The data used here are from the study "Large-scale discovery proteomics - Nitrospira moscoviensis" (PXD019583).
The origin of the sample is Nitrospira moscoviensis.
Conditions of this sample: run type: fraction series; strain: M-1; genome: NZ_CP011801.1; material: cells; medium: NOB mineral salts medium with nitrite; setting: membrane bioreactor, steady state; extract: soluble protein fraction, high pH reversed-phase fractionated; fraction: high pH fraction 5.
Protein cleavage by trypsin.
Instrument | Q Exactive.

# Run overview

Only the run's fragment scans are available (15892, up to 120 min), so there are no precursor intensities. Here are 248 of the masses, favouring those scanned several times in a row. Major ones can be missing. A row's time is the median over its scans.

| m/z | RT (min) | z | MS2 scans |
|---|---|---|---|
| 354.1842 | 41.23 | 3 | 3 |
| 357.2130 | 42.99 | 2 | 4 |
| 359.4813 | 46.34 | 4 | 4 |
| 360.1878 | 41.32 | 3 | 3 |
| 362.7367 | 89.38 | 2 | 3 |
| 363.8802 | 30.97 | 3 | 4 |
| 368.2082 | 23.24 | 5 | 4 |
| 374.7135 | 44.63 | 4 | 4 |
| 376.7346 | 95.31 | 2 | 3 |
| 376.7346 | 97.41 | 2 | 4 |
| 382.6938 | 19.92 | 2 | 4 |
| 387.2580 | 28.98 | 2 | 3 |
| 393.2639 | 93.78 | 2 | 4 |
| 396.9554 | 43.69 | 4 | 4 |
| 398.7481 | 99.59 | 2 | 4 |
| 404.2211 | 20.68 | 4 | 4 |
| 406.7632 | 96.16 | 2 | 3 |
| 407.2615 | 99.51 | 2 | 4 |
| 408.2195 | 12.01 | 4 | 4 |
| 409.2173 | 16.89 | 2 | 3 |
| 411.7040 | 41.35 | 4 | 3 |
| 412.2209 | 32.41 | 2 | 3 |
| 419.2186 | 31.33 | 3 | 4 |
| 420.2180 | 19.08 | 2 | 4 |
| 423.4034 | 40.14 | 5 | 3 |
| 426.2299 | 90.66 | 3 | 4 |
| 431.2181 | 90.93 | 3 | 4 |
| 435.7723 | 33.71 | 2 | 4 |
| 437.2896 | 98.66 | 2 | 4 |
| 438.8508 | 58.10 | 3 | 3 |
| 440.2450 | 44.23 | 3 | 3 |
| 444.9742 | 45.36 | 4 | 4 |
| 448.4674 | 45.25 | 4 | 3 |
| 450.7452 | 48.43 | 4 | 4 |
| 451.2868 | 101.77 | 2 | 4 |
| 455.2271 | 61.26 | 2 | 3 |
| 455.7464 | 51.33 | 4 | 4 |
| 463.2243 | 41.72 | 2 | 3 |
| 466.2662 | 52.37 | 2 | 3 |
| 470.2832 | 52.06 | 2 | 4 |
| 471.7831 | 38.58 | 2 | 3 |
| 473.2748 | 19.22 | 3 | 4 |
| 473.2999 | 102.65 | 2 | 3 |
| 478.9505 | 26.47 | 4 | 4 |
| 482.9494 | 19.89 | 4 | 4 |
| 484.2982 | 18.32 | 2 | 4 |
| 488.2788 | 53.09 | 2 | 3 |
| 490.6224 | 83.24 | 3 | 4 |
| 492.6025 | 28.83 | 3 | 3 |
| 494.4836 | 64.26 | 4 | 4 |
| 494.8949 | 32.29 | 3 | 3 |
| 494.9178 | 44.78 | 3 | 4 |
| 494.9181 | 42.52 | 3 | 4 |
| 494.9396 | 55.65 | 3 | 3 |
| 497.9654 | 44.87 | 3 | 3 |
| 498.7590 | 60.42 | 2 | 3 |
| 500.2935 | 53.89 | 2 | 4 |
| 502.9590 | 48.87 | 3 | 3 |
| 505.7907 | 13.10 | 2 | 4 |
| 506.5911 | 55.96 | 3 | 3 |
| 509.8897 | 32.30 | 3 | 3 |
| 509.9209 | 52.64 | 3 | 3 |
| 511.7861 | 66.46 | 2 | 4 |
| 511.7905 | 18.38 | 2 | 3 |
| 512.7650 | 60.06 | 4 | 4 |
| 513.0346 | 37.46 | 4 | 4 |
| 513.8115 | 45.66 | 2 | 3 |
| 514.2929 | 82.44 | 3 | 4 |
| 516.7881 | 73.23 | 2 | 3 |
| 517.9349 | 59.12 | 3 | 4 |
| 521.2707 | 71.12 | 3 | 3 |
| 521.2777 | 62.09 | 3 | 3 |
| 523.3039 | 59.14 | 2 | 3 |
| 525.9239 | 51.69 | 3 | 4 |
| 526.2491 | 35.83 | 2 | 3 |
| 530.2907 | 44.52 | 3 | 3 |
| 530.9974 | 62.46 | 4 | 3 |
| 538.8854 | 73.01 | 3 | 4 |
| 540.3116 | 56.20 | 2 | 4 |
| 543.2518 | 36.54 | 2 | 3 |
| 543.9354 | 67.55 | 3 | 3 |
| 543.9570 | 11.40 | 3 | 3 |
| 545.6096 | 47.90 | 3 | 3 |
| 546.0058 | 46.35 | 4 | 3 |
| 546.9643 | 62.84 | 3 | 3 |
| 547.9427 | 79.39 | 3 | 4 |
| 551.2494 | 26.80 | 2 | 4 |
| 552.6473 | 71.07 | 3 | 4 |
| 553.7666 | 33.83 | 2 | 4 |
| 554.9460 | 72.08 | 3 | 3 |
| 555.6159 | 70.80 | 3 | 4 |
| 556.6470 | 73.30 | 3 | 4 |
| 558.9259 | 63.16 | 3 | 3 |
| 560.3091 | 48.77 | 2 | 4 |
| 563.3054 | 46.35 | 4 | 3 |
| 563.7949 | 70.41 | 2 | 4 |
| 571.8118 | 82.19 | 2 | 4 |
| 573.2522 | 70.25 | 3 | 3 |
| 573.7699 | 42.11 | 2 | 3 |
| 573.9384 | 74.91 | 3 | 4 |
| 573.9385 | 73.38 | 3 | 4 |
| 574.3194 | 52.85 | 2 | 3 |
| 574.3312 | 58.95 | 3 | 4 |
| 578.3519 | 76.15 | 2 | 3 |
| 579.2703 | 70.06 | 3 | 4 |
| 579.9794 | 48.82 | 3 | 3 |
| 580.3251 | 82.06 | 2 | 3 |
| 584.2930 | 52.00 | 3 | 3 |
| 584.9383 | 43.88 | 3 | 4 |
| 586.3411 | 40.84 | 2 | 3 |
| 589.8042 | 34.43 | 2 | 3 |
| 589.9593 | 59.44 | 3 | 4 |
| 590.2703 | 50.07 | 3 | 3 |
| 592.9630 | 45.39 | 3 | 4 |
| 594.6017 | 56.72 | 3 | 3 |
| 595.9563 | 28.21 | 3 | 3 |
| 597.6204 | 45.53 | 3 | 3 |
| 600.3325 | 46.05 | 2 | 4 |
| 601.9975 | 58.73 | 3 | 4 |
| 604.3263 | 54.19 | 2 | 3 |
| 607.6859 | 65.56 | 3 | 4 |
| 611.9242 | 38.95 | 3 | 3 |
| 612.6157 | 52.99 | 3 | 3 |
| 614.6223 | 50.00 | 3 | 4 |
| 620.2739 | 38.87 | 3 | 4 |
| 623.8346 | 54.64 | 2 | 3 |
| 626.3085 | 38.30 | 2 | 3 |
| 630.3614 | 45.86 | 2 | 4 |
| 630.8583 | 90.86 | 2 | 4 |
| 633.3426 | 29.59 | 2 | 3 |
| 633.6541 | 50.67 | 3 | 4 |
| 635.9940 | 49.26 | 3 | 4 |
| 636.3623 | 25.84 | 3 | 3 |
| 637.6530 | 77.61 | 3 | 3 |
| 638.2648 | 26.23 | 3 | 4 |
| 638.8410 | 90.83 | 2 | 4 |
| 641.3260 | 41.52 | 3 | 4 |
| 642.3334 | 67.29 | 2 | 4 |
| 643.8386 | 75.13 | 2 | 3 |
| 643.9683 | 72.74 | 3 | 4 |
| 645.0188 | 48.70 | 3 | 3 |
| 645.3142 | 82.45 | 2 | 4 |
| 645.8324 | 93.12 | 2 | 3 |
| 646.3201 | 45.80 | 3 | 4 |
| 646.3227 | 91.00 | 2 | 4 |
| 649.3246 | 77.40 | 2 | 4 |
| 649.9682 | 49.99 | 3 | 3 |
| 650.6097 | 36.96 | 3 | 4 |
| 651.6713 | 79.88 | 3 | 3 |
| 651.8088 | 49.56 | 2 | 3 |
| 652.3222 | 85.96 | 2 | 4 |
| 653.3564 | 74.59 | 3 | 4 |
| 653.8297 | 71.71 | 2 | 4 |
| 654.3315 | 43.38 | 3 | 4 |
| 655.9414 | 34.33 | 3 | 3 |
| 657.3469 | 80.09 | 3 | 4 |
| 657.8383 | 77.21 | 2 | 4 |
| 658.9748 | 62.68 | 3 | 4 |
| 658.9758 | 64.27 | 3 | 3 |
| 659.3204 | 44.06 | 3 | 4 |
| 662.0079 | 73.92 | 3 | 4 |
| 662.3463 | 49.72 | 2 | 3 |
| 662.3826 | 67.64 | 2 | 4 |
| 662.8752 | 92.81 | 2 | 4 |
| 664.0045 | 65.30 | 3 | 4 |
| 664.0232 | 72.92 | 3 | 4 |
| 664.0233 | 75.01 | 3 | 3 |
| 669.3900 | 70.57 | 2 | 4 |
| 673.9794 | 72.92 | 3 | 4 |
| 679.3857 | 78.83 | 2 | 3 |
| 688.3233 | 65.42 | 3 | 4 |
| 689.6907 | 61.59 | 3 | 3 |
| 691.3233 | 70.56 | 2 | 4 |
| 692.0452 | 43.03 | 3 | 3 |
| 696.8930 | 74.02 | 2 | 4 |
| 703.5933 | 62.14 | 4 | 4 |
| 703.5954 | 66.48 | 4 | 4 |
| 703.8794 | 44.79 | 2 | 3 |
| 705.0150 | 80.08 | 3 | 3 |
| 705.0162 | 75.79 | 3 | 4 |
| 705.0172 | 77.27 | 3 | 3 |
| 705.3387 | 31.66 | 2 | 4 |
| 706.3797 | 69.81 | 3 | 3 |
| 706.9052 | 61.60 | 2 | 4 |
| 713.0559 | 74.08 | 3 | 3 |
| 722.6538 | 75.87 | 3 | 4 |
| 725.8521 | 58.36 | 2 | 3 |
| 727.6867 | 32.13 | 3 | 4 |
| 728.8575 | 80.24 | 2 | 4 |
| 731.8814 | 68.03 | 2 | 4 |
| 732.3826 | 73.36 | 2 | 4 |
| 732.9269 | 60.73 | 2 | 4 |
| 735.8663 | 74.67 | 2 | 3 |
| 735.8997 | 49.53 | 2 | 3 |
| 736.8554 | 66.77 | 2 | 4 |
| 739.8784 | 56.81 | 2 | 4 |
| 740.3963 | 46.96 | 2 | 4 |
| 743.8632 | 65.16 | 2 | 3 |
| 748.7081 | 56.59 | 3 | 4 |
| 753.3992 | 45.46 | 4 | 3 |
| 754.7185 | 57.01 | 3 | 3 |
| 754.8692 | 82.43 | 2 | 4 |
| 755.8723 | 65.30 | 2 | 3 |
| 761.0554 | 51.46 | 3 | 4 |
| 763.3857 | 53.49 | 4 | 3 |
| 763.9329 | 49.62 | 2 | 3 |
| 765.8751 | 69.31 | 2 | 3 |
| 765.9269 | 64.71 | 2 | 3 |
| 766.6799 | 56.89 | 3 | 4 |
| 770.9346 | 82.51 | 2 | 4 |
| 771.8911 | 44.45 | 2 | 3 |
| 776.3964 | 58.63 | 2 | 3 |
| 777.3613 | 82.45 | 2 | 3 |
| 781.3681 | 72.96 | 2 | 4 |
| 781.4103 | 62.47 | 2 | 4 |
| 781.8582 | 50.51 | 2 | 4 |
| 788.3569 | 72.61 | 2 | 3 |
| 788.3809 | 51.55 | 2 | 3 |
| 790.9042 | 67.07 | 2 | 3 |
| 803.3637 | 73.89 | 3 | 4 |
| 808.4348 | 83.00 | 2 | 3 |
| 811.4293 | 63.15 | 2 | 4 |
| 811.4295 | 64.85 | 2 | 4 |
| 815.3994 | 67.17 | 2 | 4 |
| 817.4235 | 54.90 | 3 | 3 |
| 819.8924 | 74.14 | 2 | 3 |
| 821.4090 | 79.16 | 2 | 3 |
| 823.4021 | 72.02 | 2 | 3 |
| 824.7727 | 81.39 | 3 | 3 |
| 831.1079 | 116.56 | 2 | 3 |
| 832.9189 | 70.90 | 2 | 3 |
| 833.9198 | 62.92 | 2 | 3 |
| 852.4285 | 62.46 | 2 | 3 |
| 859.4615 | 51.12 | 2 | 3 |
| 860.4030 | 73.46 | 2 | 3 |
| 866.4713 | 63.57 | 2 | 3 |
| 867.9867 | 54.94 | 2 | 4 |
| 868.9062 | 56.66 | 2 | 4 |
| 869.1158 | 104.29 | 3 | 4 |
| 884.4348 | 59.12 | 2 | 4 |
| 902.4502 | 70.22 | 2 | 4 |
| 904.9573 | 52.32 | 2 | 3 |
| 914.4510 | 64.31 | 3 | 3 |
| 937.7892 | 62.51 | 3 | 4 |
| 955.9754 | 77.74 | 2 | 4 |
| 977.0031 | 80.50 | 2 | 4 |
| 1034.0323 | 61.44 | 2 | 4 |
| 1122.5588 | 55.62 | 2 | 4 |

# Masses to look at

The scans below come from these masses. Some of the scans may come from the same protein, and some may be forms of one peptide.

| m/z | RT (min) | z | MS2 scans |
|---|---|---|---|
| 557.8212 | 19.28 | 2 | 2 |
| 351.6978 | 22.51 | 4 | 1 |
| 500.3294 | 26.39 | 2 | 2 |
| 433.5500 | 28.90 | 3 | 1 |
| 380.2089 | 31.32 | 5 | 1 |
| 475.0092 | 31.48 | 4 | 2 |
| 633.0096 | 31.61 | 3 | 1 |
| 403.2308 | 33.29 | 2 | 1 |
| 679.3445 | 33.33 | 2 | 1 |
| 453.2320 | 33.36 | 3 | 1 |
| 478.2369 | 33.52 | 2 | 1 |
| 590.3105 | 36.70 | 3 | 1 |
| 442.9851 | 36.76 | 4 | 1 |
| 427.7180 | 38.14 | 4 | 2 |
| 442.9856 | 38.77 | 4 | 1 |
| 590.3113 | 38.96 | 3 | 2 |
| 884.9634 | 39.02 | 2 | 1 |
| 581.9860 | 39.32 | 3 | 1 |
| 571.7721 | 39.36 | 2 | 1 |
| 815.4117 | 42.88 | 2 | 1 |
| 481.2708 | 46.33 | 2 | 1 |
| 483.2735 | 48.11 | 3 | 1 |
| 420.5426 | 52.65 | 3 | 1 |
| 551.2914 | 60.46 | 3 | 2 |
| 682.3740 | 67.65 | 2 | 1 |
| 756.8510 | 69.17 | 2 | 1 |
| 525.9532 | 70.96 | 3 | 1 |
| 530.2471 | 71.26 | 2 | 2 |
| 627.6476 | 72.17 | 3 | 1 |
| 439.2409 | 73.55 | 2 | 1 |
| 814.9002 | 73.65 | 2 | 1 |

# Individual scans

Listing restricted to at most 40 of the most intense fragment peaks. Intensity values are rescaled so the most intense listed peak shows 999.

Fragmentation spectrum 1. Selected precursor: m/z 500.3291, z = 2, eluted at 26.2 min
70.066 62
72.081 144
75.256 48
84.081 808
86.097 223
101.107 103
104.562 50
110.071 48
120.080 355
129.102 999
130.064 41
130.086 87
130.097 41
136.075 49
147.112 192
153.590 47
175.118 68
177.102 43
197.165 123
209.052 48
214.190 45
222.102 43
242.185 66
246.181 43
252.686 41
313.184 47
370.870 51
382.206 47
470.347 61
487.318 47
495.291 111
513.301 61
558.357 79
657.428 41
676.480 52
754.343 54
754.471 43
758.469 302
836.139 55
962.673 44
Marked peaks: {"147.112": "y1", "246.181": "y2", "487.318": "y5", "558.357": "y6", "657.428": "y7", "758.469": "y8", "242.185": "b2", "754.471": "b8", "129.102": "y1-H2O", "130.086": "y1-NH3", "101.107": "a1", "214.190": "a2", "313.184": "AGAL internal", "72.081": "Imm-V", "84.081": "Imm-K-NH3", "86.097": "Imm-L/I"}
Rank 1: KITVAGALVK
Confidence: 99%
Runners-up: none in contention
Protein: Small ribosomal subunit protein uS4 (rpsD, A0A0K2G9P3)

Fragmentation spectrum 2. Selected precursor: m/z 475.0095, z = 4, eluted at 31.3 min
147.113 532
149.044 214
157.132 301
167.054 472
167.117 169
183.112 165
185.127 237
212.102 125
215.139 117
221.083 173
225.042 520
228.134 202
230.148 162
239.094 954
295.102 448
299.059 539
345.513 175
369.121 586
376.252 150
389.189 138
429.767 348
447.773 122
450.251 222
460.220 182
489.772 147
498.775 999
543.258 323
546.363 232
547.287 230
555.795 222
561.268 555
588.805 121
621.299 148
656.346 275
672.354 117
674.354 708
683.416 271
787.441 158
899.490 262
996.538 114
Marked peaks: {"147.113": "y1", "376.252": "y3", "546.363": "y5", "683.416": "y6", "899.490": "y8", "450.251": "y8²⁺", "996.538": "y9", "498.775": "y9²⁺", "555.795": "y10²⁺", "389.189": "b3", "460.220": "b4", "561.268": "b5", "674.354": "b6", "787.441": "b7", "489.772": "y9-H2O²⁺", "547.287": "y10-NH3²⁺", "543.258": "b5-H2O", "656.346": "b6-H2O", "212.102": "NP internal", "215.139": "TL internal", "228.134": "LN internal", "230.148": "TK internal", "621.299": "PSEHGL internal"}
Rank 1: KMEATLLNPSEHGLTKK
Confidence: 99%
Runners-up: none in contention
Protein: Small ribosomal subunit protein uS2 (rpsB, A0A0K2GB56)

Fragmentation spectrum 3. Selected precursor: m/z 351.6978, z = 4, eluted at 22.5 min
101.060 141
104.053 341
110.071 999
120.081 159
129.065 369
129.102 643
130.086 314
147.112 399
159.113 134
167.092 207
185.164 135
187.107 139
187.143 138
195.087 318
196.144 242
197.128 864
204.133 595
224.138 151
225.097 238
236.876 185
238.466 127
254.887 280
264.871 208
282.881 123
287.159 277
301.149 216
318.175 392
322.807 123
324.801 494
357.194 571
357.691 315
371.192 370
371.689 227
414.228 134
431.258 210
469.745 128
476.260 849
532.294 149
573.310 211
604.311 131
Marked peaks: {"147.112": "y1", "204.133": "y2", "318.175": "y3", "431.258": "y4", "129.102": "y1-H2O", "130.086": "y1-NH3", "187.107": "y2-NH3", "301.149": "y3-NH3", "414.228": "y4-NH3", "573.310": "y11-NH3²⁺", "224.138": "b2-H2O", "604.311": "b6-H2O", "371.192": "b7-H2O²⁺", "110.071": "Imm-H"}
Rank 1: QIVSHGHLTLNGK
Confidence: 90%
Runners-up: none in contention
Protein: Small ribosomal subunit protein uS4 (rpsD, A0A0K2G9P3)

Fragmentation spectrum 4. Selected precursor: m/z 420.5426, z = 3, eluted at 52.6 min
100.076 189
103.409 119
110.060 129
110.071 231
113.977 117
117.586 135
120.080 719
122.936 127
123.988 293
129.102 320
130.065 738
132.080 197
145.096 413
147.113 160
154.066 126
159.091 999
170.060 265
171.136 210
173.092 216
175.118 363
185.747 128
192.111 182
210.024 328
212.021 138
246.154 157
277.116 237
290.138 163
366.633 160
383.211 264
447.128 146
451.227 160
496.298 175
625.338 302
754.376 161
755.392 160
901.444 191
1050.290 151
Marked peaks: {"175.118": "y1", "246.154": "y2", "383.211": "y3", "192.111": "y3²⁺", "496.298": "y4", "625.338": "y5", "754.376": "y6", "901.444": "y7", "451.227": "y7²⁺", "173.092": "b2", "145.096": "a2", "277.116": "FE internal", "110.071": "Imm-H", "120.080": "Imm-F", "159.091": "Imm-W"}
Rank 1: ATWFEEIHAR
Confidence: 99%
Runners-up: none in contention
Protein: Histidine kinase (NITMOv2_0461, A0A0K2G8H5)

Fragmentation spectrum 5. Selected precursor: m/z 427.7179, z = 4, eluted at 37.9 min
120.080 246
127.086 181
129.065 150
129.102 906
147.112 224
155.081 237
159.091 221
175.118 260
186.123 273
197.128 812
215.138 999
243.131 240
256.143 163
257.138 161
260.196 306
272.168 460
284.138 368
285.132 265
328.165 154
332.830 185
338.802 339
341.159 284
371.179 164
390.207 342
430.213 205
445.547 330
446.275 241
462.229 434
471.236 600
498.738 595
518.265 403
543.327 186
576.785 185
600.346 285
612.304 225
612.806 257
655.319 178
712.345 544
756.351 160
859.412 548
Marked peaks: {"175.118": "y1", "390.207": "y3", "518.265": "y4", "655.319": "y5", "328.165": "y5²⁺", "712.345": "y6", "859.412": "y7", "430.213": "y7²⁺", "498.738": "y8²⁺", "332.830": "y8³⁺", "576.785": "y10²⁺", "612.304": "y11²⁺", "243.131": "b2", "215.138": "a2", "120.080": "Imm-F", "612.806": "y11²⁺ iso1"}
Rank 1: ELLEAGVHFGHQTNR
Confidence: 99%
Runners-up: none in contention
Protein: Small ribosomal subunit protein uS2 (rpsB, A0A0K2GB56)

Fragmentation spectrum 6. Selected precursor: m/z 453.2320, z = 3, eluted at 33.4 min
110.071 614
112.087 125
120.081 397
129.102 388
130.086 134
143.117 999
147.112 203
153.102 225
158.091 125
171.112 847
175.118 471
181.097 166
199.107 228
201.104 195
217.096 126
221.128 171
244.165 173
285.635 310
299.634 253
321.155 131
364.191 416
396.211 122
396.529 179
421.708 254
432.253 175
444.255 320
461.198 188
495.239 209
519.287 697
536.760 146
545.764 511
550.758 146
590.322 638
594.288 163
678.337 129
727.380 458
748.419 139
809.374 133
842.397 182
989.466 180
Marked peaks: {"175.118": "y1", "432.253": "y4", "519.287": "y5", "590.322": "y6", "727.380": "y7", "364.191": "y7²⁺", "842.397": "y8", "421.708": "y8²⁺", "989.466": "y9", "495.239": "y9²⁺", "545.764": "y10²⁺", "594.288": "y11²⁺", "396.529": "y11³⁺", "171.112": "b2", "158.091": "y1-NH3", "536.760": "y10-H2O²⁺", "153.102": "b2-H2O", "143.117": "a2", "181.097": "PT-H2O internal", "199.107": "PT internal", "461.198": "PTFD internal", "110.071": "Imm-H", "112.087": "Imm-R-NH3", "120.081": "Imm-F"}
Rank 1: VAPTFDHASSLGR
Confidence: 99%
Runners-up: none in contention
Protein: HipA-like C-terminal domain-containing protein (NITMOv2_1462, A0A0K2GAI4)

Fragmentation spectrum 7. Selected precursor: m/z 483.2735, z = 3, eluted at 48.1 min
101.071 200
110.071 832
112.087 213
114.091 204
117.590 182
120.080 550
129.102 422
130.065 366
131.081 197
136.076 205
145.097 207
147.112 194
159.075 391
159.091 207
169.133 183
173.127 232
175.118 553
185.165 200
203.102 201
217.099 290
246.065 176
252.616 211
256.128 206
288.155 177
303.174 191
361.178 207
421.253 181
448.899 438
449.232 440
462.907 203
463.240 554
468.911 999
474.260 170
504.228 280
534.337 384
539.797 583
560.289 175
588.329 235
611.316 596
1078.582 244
Marked peaks: no assignments
Rank 1: no confident match

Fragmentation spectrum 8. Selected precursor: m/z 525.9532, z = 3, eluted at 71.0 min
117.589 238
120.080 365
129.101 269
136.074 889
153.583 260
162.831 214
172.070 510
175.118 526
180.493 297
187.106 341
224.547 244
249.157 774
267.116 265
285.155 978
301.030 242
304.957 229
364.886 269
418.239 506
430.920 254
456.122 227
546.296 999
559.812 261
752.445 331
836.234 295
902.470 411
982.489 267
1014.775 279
Marked peaks: {"175.118": "y1", "418.239": "y4", "546.296": "y5", "902.470": "y8", "172.070": "b2", "285.155": "b3", "136.074": "Imm-Y"}
Rank 1: NGIYIIDLQQTAAR
Confidence: 90%
Runners-up: none in contention
Protein: Small ribosomal subunit protein uS2 (rpsB, A0A0K2GB56)

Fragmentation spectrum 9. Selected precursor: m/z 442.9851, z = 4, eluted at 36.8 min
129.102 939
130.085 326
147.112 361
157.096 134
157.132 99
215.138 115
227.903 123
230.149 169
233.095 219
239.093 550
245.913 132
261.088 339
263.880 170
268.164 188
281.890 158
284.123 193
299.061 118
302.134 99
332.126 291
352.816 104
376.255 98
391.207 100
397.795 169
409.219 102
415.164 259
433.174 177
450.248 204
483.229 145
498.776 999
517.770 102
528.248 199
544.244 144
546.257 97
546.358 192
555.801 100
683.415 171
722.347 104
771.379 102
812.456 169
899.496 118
Relative to scan 2, this peptide measures about 128.10 Da lighter. Shared peaks include that scan's y1, y3, y5, y6, y8, y8²⁺, y9²⁺ and y10²⁺. Moved by the same mass: scan 2's b3 to 261.088 (b2 here), b4 to 332.126 (b3 here), b5 to 433.174 (b4 here), b6 to 546.257 (b5 here).
Marked peaks: {"147.112": "y1", "376.255": "y3", "546.358": "y5", "683.415": "y6", "812.456": "y7", "899.496": "y8", "450.248": "y8²⁺", "498.776": "y9²⁺", "555.801": "y10²⁺", "261.088": "b2", "332.126": "b3", "433.174": "b4", "546.257": "b5", "129.102": "y1-H2O", "130.085": "y1-NH3", "415.164": "b4-H2O", "528.248": "b5-H2O", "233.095": "a2", "215.138": "TL internal", "230.149": "TK internal", "284.123": "EAT-H2O internal", "302.134": "EAT internal", "409.219": "HGLT internal"}
Rank 1: MEATLLNPSEHGLTKK
Confidence: 99%
Runners-up: none in contention
Protein: Small ribosomal subunit protein uS2 (rpsB, A0A0K2GB56)

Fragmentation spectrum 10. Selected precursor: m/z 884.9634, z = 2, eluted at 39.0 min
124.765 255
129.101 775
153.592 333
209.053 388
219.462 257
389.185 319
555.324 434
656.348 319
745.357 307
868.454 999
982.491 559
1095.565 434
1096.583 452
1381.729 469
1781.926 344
Relative to scan 2, the neutral mass is about 128.10 Da lighter. Shared peaks include that scan's b3. Shifted by that mass: that scan's y6 to 555.324 (y5 here), y9 to 868.454 (y8 here).
Marked peaks: {"555.324": "y5", "868.454": "y8", "982.491": "y9", "389.185": "b3", "129.101": "y1-H2O", "656.348": "b6-H2O"}
Rank 1: KMEATLLNPSEHGLTK
Confidence: 90%
Runners-up: none in contention
Protein: Small ribosomal subunit protein uS2 (rpsB, A0A0K2GB56)

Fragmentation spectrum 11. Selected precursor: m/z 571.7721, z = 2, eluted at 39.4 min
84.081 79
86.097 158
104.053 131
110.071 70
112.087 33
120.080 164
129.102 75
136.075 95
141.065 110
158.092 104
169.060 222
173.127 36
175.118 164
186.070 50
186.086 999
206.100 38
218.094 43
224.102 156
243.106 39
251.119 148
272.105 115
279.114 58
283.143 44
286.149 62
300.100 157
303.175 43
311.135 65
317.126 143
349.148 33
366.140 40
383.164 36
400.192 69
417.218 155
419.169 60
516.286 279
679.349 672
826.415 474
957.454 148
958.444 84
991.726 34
Marked peaks: {"175.118": "y1", "303.175": "y2", "417.218": "y3", "516.286": "y4", "679.349": "y5", "826.415": "y6", "957.454": "y7", "186.086": "b2", "317.126": "b3", "286.149": "y2-NH3", "400.192": "y3-NH3", "169.060": "b2-NH3", "300.100": "b3-NH3", "158.092": "a2", "243.106": "NQ internal", "251.119": "MF-CO internal", "279.114": "MF internal", "283.143": "FY-CO internal", "311.135": "FY internal", "104.053": "Imm-M", "112.087": "Imm-R-NH3", "120.080": "Imm-F", "136.075": "Imm-Y"}
Rank 1: ANMFYVNQR
Confidence: 99%
Runners-up: none in contention
Protein: Small ribosomal subunit protein uS2 (rpsB, A0A0K2GB56)

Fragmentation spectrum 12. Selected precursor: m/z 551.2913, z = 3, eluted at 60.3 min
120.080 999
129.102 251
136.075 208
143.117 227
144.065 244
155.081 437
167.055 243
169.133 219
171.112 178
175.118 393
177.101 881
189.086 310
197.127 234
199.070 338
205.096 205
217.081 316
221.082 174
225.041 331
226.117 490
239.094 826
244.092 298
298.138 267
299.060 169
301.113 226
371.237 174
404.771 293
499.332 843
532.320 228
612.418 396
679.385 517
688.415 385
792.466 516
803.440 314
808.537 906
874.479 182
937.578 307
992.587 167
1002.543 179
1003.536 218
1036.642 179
Marked peaks: {"175.118": "y1", "532.320": "y5", "679.385": "y6", "792.466": "y7", "992.587": "y9", "217.081": "b2", "199.070": "b2-H2O", "298.138": "b3-H2O", "189.086": "a2", "120.080": "Imm-F"}
Rank 1: DTVASGESILFAGTKR
Confidence: 90%
Runners-up: none in contention
Protein: Small ribosomal subunit protein uS2 (rpsB, A0A0K2GB56)
Apparently also in the isolation window: GFNEGLVEPVLPVRK/3 at m/z 551.98, with b2 205.096, y4 499.332, y5 612.418, y7 808.537, y8 937.578, y9 1036.642

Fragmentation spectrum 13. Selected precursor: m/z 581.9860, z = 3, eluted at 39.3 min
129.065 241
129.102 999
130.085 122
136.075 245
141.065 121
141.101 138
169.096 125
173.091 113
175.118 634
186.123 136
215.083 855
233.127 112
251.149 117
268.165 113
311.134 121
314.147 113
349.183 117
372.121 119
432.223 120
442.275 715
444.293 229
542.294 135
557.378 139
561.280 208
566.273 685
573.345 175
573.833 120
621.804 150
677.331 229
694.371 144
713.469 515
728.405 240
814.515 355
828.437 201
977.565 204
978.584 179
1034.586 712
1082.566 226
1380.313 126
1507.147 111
Marked peaks: {"175.118": "y1", "442.275": "y4", "728.405": "y7", "311.134": "b3-H2O", "561.280": "b5-H2O", "828.437": "b8-H2O", "173.091": "a2", "268.165": "PIG internal"}
Rank 1: EAQLHPIGVAGTQPAVR
Confidence: 60%
Runners-up: none in contention
Protein: Polymer-forming cytoskeletal protein (NITMOv2_0292, A0A0K2G6Y0), if the peptide is right

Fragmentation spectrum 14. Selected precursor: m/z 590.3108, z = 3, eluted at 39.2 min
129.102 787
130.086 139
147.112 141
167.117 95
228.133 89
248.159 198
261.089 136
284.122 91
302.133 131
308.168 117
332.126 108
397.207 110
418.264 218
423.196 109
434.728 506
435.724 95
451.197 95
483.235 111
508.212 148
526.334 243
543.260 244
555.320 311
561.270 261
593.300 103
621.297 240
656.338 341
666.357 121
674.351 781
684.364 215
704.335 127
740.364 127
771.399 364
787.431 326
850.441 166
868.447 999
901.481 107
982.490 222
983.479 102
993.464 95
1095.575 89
Same neutral mass as scan 10, in a different charge state and at about the same time. The peaks in common include that scan's y5, y8 and y9.
Marked peaks: {"147.112": "y1", "248.159": "y2", "418.264": "y4", "555.320": "y5", "684.364": "y6", "771.399": "y7", "868.447": "y8", "434.728": "y8²⁺", "982.490": "y9", "1095.575": "y10", "561.270": "b5", "674.351": "b6", "787.431": "b7", "901.481": "b8", "129.102": "y1-H2O", "130.086": "y1-NH3", "666.357": "y6-H2O", "850.441": "y8-H2O", "483.235": "y9-NH3²⁺", "543.260": "b5-H2O", "656.338": "b6-H2O", "228.133": "LN internal", "261.089": "ME internal", "284.122": "EAT-H2O internal", "302.133": "EAT internal", "308.168": "HGL internal", "332.126": "MEA internal", "508.212": "PSEHG internal", "621.297": "PSEHGL internal"}
Rank 1: KMEATLLNPSEHGLTK
Confidence: 99%
Runners-up: none in contention
Protein: Small ribosomal subunit protein uS2 (rpsB, A0A0K2GB56)

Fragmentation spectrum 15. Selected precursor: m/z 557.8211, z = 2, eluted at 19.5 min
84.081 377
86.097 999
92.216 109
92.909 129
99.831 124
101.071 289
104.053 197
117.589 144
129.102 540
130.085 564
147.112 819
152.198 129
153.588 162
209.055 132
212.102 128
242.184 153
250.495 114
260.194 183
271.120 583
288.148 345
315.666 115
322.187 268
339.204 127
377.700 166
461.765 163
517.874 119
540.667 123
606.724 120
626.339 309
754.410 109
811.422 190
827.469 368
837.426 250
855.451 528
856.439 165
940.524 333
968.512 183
Marked peaks: {"147.112": "y1", "260.194": "y2", "288.148": "b2", "626.339": "b5", "754.410": "b6", "377.700": "b6²⁺", "855.451": "b7", "968.512": "b8", "129.102": "y1-H2O", "130.085": "y1-NH3", "242.184": "y2-H2O", "271.120": "b2-NH3", "837.426": "b7-H2O", "84.081": "Imm-K-NH3", "86.097": "Imm-L/I", "101.071": "Imm-Q", "104.053": "Imm-M"}
Rank 1: MRPLQQTIK
Confidence: 99%
Runners-up: none in contention
Protein: HicB-like antitoxin of toxin-antitoxin system domain-containing protein (NITMOv2_4787, A0A0K2GJM5)

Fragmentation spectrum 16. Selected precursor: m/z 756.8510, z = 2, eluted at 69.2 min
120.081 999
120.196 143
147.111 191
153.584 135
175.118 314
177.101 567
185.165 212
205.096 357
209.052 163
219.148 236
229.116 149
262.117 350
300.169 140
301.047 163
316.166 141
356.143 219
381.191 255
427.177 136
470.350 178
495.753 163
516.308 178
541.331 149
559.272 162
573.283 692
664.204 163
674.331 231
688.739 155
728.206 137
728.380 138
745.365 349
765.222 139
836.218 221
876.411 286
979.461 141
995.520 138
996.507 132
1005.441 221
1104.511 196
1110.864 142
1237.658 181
Marked peaks: {"147.111": "y1", "573.283": "y5", "674.331": "y6", "745.365": "y7", "876.411": "y8", "1005.441": "y9", "1104.511": "y10", "205.096": "b2", "262.117": "b3", "177.101": "a2", "229.116": "VE internal", "356.143": "PEE internal", "427.177": "PEEA internal", "120.081": "Imm-F"}
Rank 1: GFGFVEMATPEEAK
Confidence: 99%
Runners-up: none in contention
Protein: Putative RNA-binding protein RbpA (rbpA, A0A0K2G8D2)

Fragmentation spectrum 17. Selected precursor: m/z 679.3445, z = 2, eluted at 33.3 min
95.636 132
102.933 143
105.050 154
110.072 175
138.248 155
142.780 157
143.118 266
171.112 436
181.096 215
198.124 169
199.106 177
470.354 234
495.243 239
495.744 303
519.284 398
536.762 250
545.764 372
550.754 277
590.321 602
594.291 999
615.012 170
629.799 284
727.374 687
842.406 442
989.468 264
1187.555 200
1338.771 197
The same neutral mass as scan 6, in a different charge state and at about the same time. The peaks in common include that scan's y5, y6, y7, y8, y9, y9²⁺, y10²⁺ and y11²⁺.
Marked peaks: {"519.284": "y5", "590.321": "y6", "727.374": "y7", "842.406": "y8", "989.468": "y9", "495.243": "y9²⁺", "545.764": "y10²⁺", "1187.555": "y11", "594.291": "y11²⁺", "629.799": "y12²⁺", "171.112": "b2", "536.762": "y10-H2O²⁺", "143.118": "a2", "181.096": "PT-H2O internal", "199.106": "PT internal", "110.072": "Imm-H"}
Rank 1: VAPTFDHASSLGR
Confidence: 99%
Runners-up: none in contention
Protein: HipA-like C-terminal domain-containing protein (NITMOv2_1462, A0A0K2GAI4)

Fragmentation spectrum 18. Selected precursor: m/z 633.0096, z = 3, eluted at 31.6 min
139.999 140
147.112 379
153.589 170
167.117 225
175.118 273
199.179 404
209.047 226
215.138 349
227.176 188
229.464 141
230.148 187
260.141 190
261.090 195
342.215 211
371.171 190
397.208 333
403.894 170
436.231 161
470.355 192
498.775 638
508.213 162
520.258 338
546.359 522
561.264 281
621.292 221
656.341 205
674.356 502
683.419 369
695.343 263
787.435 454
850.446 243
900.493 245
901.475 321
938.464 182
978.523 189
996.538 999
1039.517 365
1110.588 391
Same neutral mass as scan 2, at another charge and at about the same time. The peaks in common include scan 2's b5, b6, b7, y1, y5, y6, y9 and y9²⁺.
Marked peaks: {"147.112": "y1", "546.359": "y5", "683.419": "y6", "342.215": "y6²⁺", "996.538": "y9", "498.775": "y9²⁺", "1110.588": "y10", "260.141": "b2", "561.264": "b5", "674.356": "b6", "787.435": "b7", "901.475": "b8", "978.523": "y9-H2O", "371.171": "b3-H2O", "656.341": "b6-H2O", "199.179": "LL-CO internal", "215.138": "TL internal", "227.176": "LL internal", "230.148": "TK internal", "261.090": "ME internal", "508.213": "PSEHG internal"}
Rank 1: KMEATLLNPSEHGLTKK
Confidence: 99%
Runners-up: none in contention
Protein: Small ribosomal subunit protein uS2 (rpsB, A0A0K2GB56)

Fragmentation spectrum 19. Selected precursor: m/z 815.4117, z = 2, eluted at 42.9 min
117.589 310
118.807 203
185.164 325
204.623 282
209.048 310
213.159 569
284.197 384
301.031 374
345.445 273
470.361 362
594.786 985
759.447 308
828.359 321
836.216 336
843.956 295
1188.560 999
Marked peaks: {"1188.560": "y11", "594.786": "y11²⁺", "213.159": "b2", "284.197": "b3", "185.164": "a2"}
Rank 1: IVAASPPTMQGTDVSR
Confidence: 60%
Runners-up: none in contention
Protein: Histidine kinase (NITMOv2_0461, A0A0K2G8H5), if the peptide is right

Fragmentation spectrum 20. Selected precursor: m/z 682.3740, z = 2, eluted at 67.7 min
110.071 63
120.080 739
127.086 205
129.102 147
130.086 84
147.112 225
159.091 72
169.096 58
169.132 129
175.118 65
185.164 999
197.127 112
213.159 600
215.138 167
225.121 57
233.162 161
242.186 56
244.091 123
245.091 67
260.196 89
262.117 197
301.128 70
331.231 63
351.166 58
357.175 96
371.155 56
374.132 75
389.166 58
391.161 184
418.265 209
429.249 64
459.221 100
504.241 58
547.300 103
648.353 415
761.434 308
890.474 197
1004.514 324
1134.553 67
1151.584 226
Marked peaks: {"147.112": "y1", "260.196": "y2", "331.231": "y3", "418.265": "y4", "547.300": "y5", "648.353": "y6", "761.434": "y7", "890.474": "y8", "1004.514": "y9", "1151.584": "y10", "213.159": "b2", "129.102": "y1-H2O", "130.086": "y1-NH3", "242.186": "y2-H2O", "1134.553": "y10-NH3", "185.164": "a2", "197.127": "IT-H2O internal", "215.138": "IT internal", "244.091": "NE internal", "262.117": "FN internal", "357.175": "NEI internal", "389.166": "TESA internal", "391.161": "FNE internal", "504.241": "LFNE internal", "120.080": "Imm-F"}
Rank 1: VLFNEITESAIK
Confidence: 99%
Runners-up: none in contention
Protein: DNA topoisomerase 1 (topA, A0A0K2G8P4)

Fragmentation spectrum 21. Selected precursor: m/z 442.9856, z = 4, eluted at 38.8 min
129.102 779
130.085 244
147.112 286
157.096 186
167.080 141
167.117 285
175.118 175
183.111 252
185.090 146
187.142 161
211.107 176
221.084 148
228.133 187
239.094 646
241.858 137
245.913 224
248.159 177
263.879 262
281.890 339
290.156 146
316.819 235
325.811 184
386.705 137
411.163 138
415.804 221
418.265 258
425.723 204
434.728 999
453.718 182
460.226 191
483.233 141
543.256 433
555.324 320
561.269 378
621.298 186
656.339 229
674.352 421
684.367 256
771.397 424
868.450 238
The same neutral mass as scan 14, in a different charge state and at about the same time. Recurring here: that scan's y1, y2, y4, y5, y6, y7, y8 and y8²⁺.
Marked peaks: {"147.112": "y1", "248.159": "y2", "418.265": "y4", "555.324": "y5", "684.367": "y6", "771.397": "y7", "868.450": "y8", "434.728": "y8²⁺", "290.156": "y8³⁺", "460.226": "b4", "561.269": "b5", "674.352": "b6", "129.102": "y1-H2O", "130.085": "y1-NH3", "425.723": "y8-H2O²⁺", "483.233": "y9-NH3²⁺", "543.256": "b5-H2O", "656.339": "b6-H2O", "157.096": "PS-CO internal", "167.080": "PS-H2O internal", "185.090": "PS internal", "228.133": "LN internal", "411.163": "SEHG internal", "621.298": "PSEHGL internal"}
Rank 1: KMEATLLNPSEHGLTK
Confidence: 99%
Runners-up: none in contention
Protein: Small ribosomal subunit protein uS2 (rpsB, A0A0K2GB56)

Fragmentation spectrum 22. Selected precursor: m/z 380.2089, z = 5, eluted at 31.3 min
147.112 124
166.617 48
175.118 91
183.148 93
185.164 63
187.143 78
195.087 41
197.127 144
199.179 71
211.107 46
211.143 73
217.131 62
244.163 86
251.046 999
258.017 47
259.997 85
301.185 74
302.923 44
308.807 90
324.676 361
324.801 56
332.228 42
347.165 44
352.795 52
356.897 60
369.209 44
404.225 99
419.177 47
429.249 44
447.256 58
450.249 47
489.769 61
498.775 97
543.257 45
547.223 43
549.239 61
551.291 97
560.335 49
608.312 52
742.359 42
The same neutral mass as scan 2, at another charge and at about the same time. The peaks in common include that scan's y1, y8²⁺ and y9²⁺.
Marked peaks: {"147.112": "y1", "450.249": "y8²⁺", "498.775": "y9²⁺", "489.769": "y9-H2O²⁺", "543.257": "b5-H2O"}
Rank 1: KMEATLLNPSEHGLTKK
Confidence: 60%
Runners-up: none in contention
Protein: Small ribosomal subunit protein uS2 (rpsB, A0A0K2GB56), if the peptide is right

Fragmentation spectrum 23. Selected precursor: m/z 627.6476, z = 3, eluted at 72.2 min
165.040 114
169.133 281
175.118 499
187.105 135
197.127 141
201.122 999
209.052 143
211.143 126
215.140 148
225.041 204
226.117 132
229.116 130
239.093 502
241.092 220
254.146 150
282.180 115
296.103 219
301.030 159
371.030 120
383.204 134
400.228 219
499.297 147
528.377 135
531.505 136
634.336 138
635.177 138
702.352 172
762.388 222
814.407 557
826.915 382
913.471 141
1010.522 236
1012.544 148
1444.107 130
Marked peaks: {"175.118": "y1", "702.352": "y6", "634.336": "y10²⁺", "762.388": "y12²⁺", "826.915": "y13²⁺", "229.116": "b2", "201.122": "a2"}
Rank 1: DIEQQFVYRPLMGER
Confidence: 90%
Runners-up: none in contention
Protein: DNA polymerase III subunit delta' (holB, A0A0K2GFV6)

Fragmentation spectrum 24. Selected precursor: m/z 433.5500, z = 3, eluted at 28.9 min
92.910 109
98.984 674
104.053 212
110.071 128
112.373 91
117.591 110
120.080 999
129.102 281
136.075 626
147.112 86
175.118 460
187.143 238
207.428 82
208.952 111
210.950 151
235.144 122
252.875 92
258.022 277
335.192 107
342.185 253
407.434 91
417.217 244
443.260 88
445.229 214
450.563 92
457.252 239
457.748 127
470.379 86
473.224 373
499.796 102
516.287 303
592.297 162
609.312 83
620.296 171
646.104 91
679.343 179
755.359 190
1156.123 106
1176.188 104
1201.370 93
Relative to scan 11, the neutral mass is about 156.10 Da heavier. The peaks in common include that scan's y1, y3, y4 and y5. Shifted by that mass: scan 11's b2 to 342.185 (b3 here), b3 to 473.224 (b4 here).
Marked peaks: {"175.118": "y1", "417.217": "y3", "516.287": "y4", "679.343": "y5", "342.185": "b3", "473.224": "b4", "620.296": "b5", "445.229": "a4", "592.297": "a5", "104.053": "Imm-M", "120.080": "Imm-F", "136.075": "Imm-Y"}
Rank 1: RANMFYVNQR
Confidence: 99%
Runners-up: none in contention
Protein: Small ribosomal subunit protein uS2 (rpsB, A0A0K2GB56)

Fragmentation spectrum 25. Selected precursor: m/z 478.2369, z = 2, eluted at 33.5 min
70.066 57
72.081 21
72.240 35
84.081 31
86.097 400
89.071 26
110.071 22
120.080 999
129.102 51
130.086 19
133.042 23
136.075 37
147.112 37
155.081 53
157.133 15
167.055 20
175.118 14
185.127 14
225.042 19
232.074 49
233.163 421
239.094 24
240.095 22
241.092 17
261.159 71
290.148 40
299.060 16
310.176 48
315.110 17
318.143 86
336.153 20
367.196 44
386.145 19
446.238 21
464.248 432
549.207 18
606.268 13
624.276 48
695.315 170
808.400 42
Marked peaks: {"147.112": "y1", "310.176": "y2", "367.196": "y3", "464.248": "y4", "624.276": "y5", "695.315": "y6", "808.400": "y7", "261.159": "b2", "129.102": "y1-H2O", "130.086": "y1-NH3", "446.238": "y4-H2O", "233.163": "a2", "155.081": "PG internal", "157.133": "LA-CO internal", "185.127": "LA internal", "232.074": "AC(cam) internal", "315.110": "C(cam)PG internal", "318.143": "PGY internal", "386.145": "AC(cam)PG internal", "70.066": "Imm-P", "84.081": "Imm-K-NH3", "86.097": "Imm-L/I", "120.080": "Imm-F", "133.042": "Imm-C(cam)", "136.075": "Imm-Y"}
Rank 1: FLAC(cam)PGYK
Confidence: 99%
Runners-up: none in contention
Protein: DNA topoisomerase 1 (topA, A0A0K2G8P4)

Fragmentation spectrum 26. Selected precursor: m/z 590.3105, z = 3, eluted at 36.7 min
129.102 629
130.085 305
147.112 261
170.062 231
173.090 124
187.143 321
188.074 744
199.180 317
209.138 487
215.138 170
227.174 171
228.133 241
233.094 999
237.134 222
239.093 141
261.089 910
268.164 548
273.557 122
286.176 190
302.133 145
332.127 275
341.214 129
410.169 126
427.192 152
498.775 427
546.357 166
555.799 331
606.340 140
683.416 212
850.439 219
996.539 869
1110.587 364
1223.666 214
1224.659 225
Same neutral mass as scan 9, at another charge and at about the same time. The peaks in common include scan 9's b2, b3, y1, y5, y6, y9²⁺ and y10²⁺.
Marked peaks: {"147.112": "y1", "546.357": "y5", "683.416": "y6", "996.539": "y9", "498.775": "y9²⁺", "1110.587": "y10", "555.799": "y10²⁺", "1223.666": "y11", "261.089": "b2", "332.127": "b3", "129.102": "y1-H2O", "130.085": "y1-NH3", "233.094": "a2", "173.090": "AT internal", "187.143": "TL-CO internal", "199.180": "LL-CO internal", "215.138": "TL internal", "227.174": "LL internal", "228.133": "LN internal", "268.164": "ATL-H2O internal", "286.176": "ATL internal", "302.133": "EAT internal", "341.214": "LLN internal", "1224.659": "y11 iso1"}
Rank 1: MEATLLNPSEHGLTKK
Confidence: 99%
Runners-up: none in contention
Protein: Small ribosomal subunit protein uS2 (rpsB, A0A0K2GB56)

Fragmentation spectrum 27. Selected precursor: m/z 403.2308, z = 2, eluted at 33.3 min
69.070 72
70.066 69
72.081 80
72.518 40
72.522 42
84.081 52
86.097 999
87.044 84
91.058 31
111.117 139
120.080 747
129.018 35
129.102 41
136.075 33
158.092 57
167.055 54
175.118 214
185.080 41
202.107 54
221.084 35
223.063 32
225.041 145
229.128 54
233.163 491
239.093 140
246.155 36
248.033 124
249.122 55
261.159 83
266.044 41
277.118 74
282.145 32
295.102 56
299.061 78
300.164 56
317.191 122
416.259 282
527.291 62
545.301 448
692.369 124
Marked peaks: {"175.118": "y1", "246.155": "y2", "317.191": "y3", "416.259": "y4", "545.301": "y5", "692.369": "y6", "261.159": "b2", "158.092": "y1-NH3", "229.128": "y2-NH3", "300.164": "y3-NH3", "527.291": "y5-H2O", "233.163": "a2", "249.122": "FE-CO internal", "277.118": "FE internal", "72.081": "Imm-V", "86.097": "Imm-L/I", "120.080": "Imm-F"}
Rank 1: LFEVAAR
Confidence: 99%
Runners-up: none in contention
Protein: HipA-like C-terminal domain-containing protein (NITMOv2_1462, A0A0K2GAI4)

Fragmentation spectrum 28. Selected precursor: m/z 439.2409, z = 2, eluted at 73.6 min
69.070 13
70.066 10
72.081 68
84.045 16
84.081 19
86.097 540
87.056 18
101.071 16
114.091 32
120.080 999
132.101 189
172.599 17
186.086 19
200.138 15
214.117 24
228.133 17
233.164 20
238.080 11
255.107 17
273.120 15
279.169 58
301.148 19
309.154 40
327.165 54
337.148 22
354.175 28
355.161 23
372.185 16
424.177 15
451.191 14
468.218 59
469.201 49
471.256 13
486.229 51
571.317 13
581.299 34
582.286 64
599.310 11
Marked peaks: {"132.101": "y1", "279.169": "y2", "186.086": "b2", "273.120": "b3", "372.185": "b4", "486.229": "b5", "599.310": "b6", "114.091": "y1-H2O", "255.107": "b3-H2O", "354.175": "b4-H2O", "355.161": "b4-NH3", "468.218": "b5-H2O", "469.201": "b5-NH3", "581.299": "b6-H2O", "582.286": "b6-NH3", "101.071": "a1", "571.317": "a6", "200.138": "NL-CO internal", "214.117": "VN internal", "228.133": "NL internal", "301.148": "SVN internal", "72.081": "Imm-V", "84.045": "Imm-Q-NH3", "86.097": "Imm-L/I", "87.056": "Imm-N", "120.080": "Imm-F"}
Rank 1: QGSVNLFI
Confidence: 99%
Runners-up: none in contention
Protein: Peroxiredoxin family protein (NITMOv2_4518, A0A0K2GJU5)

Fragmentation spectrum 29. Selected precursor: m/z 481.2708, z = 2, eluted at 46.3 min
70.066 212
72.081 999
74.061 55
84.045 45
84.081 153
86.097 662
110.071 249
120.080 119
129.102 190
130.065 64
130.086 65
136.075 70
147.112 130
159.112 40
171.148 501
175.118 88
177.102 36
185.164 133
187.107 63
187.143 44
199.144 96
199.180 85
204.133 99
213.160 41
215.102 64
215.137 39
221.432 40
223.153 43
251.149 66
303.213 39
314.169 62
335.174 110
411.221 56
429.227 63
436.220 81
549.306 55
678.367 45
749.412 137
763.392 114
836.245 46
Marked peaks: {"147.112": "y1", "204.133": "y2", "335.174": "y3", "436.220": "y4", "549.306": "y5", "763.392": "y7", "199.144": "b2", "314.169": "b3", "129.102": "y1-H2O", "130.086": "y1-NH3", "187.107": "y2-NH3", "171.148": "a2", "185.164": "VL-CO internal", "187.143": "LT-CO internal", "213.160": "VL internal", "215.102": "VD internal", "215.137": "LT internal", "72.081": "Imm-V", "74.061": "Imm-T", "84.081": "Imm-K-NH3", "86.097": "Imm-L/I"}
Rank 1: VVDVLTMGK
Confidence: 99%
Runners-up: none in contention
Protein: UDP-N-acetylglucosamine 1-carboxyvinyltransferase (murA, A0A0K2G8H1)

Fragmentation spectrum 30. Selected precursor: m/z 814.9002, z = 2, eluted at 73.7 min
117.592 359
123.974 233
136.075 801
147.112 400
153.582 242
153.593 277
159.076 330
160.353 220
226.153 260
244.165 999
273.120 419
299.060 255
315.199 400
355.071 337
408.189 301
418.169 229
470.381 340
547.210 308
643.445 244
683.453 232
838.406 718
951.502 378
Marked peaks: {"147.112": "y1", "244.165": "y2", "315.199": "y3", "838.406": "y8", "951.502": "y9", "159.076": "b2", "273.120": "b4", "226.153": "y2-H2O", "418.169": "b5-H2O", "547.210": "b6-H2O", "136.075": "Imm-Y"}
Rank 1: TGGGYELLGAMYTAPK
Confidence: 90%
Runners-up: none in contention
Protein: Lipoprotein (NITMOv2_1960, A0A0K2GCQ6)

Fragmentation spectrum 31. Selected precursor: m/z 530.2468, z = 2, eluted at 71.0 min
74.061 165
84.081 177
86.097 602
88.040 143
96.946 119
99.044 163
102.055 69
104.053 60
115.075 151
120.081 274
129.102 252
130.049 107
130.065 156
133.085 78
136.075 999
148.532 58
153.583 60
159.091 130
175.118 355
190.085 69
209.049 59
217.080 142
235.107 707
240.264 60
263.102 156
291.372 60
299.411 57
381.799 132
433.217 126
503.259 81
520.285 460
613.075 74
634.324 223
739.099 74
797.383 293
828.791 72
Marked peaks: {"175.118": "y1", "520.285": "y4", "634.324": "y5", "797.383": "y6", "263.102": "b2", "503.259": "y4-NH3", "88.040": "a1", "235.107": "a2", "74.061": "Imm-T", "120.081": "Imm-F", "136.075": "Imm-Y"}
Rank 1: DFYNPFTR
Confidence: 98%
Runners-up: none in contention
Protein: DNA topoisomerase 1 (topA, A0A0K2G8P4)

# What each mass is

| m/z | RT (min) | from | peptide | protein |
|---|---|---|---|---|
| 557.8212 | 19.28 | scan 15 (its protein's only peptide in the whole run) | MRPLQQTIK | HicB-like antitoxin of toxin-antitoxin system domain-containing protein (A0A0K2GJM5) (rests on one peptide) |
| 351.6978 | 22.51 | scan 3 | QIVSHGHLTLNGK | rpsD |
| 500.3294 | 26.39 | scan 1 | KITVAGALVK | rpsD |
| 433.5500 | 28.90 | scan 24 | RANMFYVNQR | rpsB |
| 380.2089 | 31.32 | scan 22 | KMEATLLNPSEHGLTKK (uncertain) | rpsB, if the peptide is right |
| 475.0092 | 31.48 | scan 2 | KMEATLLNPSEHGLTKK | rpsB |
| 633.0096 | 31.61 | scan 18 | KMEATLLNPSEHGLTKK | rpsB |
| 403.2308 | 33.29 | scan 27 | LFEVAAR | HipA-like C-terminal domain-containing protein (A0A0K2GAI4) |
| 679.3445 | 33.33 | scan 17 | VAPTFDHASSLGR | HipA-like C-terminal domain-containing protein (A0A0K2GAI4) |
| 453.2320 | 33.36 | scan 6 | VAPTFDHASSLGR | HipA-like C-terminal domain-containing protein (A0A0K2GAI4) |
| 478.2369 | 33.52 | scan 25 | FLAC(cam)PGYK | topA |
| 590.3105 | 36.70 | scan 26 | MEATLLNPSEHGLTKK | rpsB |
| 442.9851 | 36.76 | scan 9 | MEATLLNPSEHGLTKK | rpsB |
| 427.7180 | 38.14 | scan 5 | ELLEAGVHFGHQTNR | rpsB |
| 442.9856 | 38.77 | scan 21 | KMEATLLNPSEHGLTK | rpsB |
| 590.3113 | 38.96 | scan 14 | KMEATLLNPSEHGLTK | rpsB |
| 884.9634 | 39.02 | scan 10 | KMEATLLNPSEHGLTK | rpsB |
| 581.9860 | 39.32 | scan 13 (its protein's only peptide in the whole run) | EAQLHPIGVAGTQPAVR (uncertain) | Polymer-forming cytoskeletal protein (A0A0K2G6Y0), if the peptide is right (rests on one peptide) |
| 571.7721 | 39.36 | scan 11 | ANMFYVNQR | rpsB |
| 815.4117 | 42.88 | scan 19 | IVAASPPTMQGTDVSR (uncertain) | Histidine kinase (A0A0K2G8H5), if the peptide is right |
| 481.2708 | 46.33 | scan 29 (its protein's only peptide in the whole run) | VVDVLTMGK | murA (rests on one peptide) |
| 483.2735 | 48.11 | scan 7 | unlabelled | - |
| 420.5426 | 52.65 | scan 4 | ATWFEEIHAR | Histidine kinase (A0A0K2G8H5) |
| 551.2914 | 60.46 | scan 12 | DTVASGESILFAGTKR | rpsB |
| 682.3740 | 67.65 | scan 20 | VLFNEITESAIK | topA |
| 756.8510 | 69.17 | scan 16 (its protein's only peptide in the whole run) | GFGFVEMATPEEAK | rbpA (rests on one peptide) |
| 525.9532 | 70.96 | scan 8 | NGIYIIDLQQTAAR | rpsB |
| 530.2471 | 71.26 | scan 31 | DFYNPFTR | topA |
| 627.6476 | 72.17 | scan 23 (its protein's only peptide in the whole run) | DIEQQFVYRPLMGER | holB (rests on one peptide) |
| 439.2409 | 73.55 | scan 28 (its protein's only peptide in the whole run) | QGSVNLFI | Peroxiredoxin family protein (A0A0K2GJU5) (rests on one peptide) |
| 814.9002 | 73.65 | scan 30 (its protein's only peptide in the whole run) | TGGGYELLGAMYTAPK | Lipoprotein (A0A0K2GCQ6) (rests on one peptide) |

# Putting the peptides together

- Scans 1 and 3: 2 peptides of Small ribosomal subunit protein uS4 (rpsD, A0A0K2G9P3). These scans cover residues 118-140 of its 208 residues.
- Scans 2, 5, 8, 9, 10, 11, 12, 14, 18, 21, 24 and 26: 8 peptides of Small ribosomal subunit protein uS2 (rpsB, A0A0K2GB56). These scans cover residues 8-22, 36-49, 59-74, 86-95 and 116-132 of its 257 residues. Scan 22 may belong here too.
- Scans 6, 17 and 27: 2 peptides of HipA-like C-terminal domain-containing protein (NITMOv2_1462, A0A0K2GAI4). These scans cover residues 189-201 and 244-250 of its 307 residues.
- Scans 20, 25 and 31: 3 peptides of DNA topoisomerase 1 (topA, A0A0K2G8P4). These scans cover residues 114-125, 580-587 and 627-634 of its 780 residues.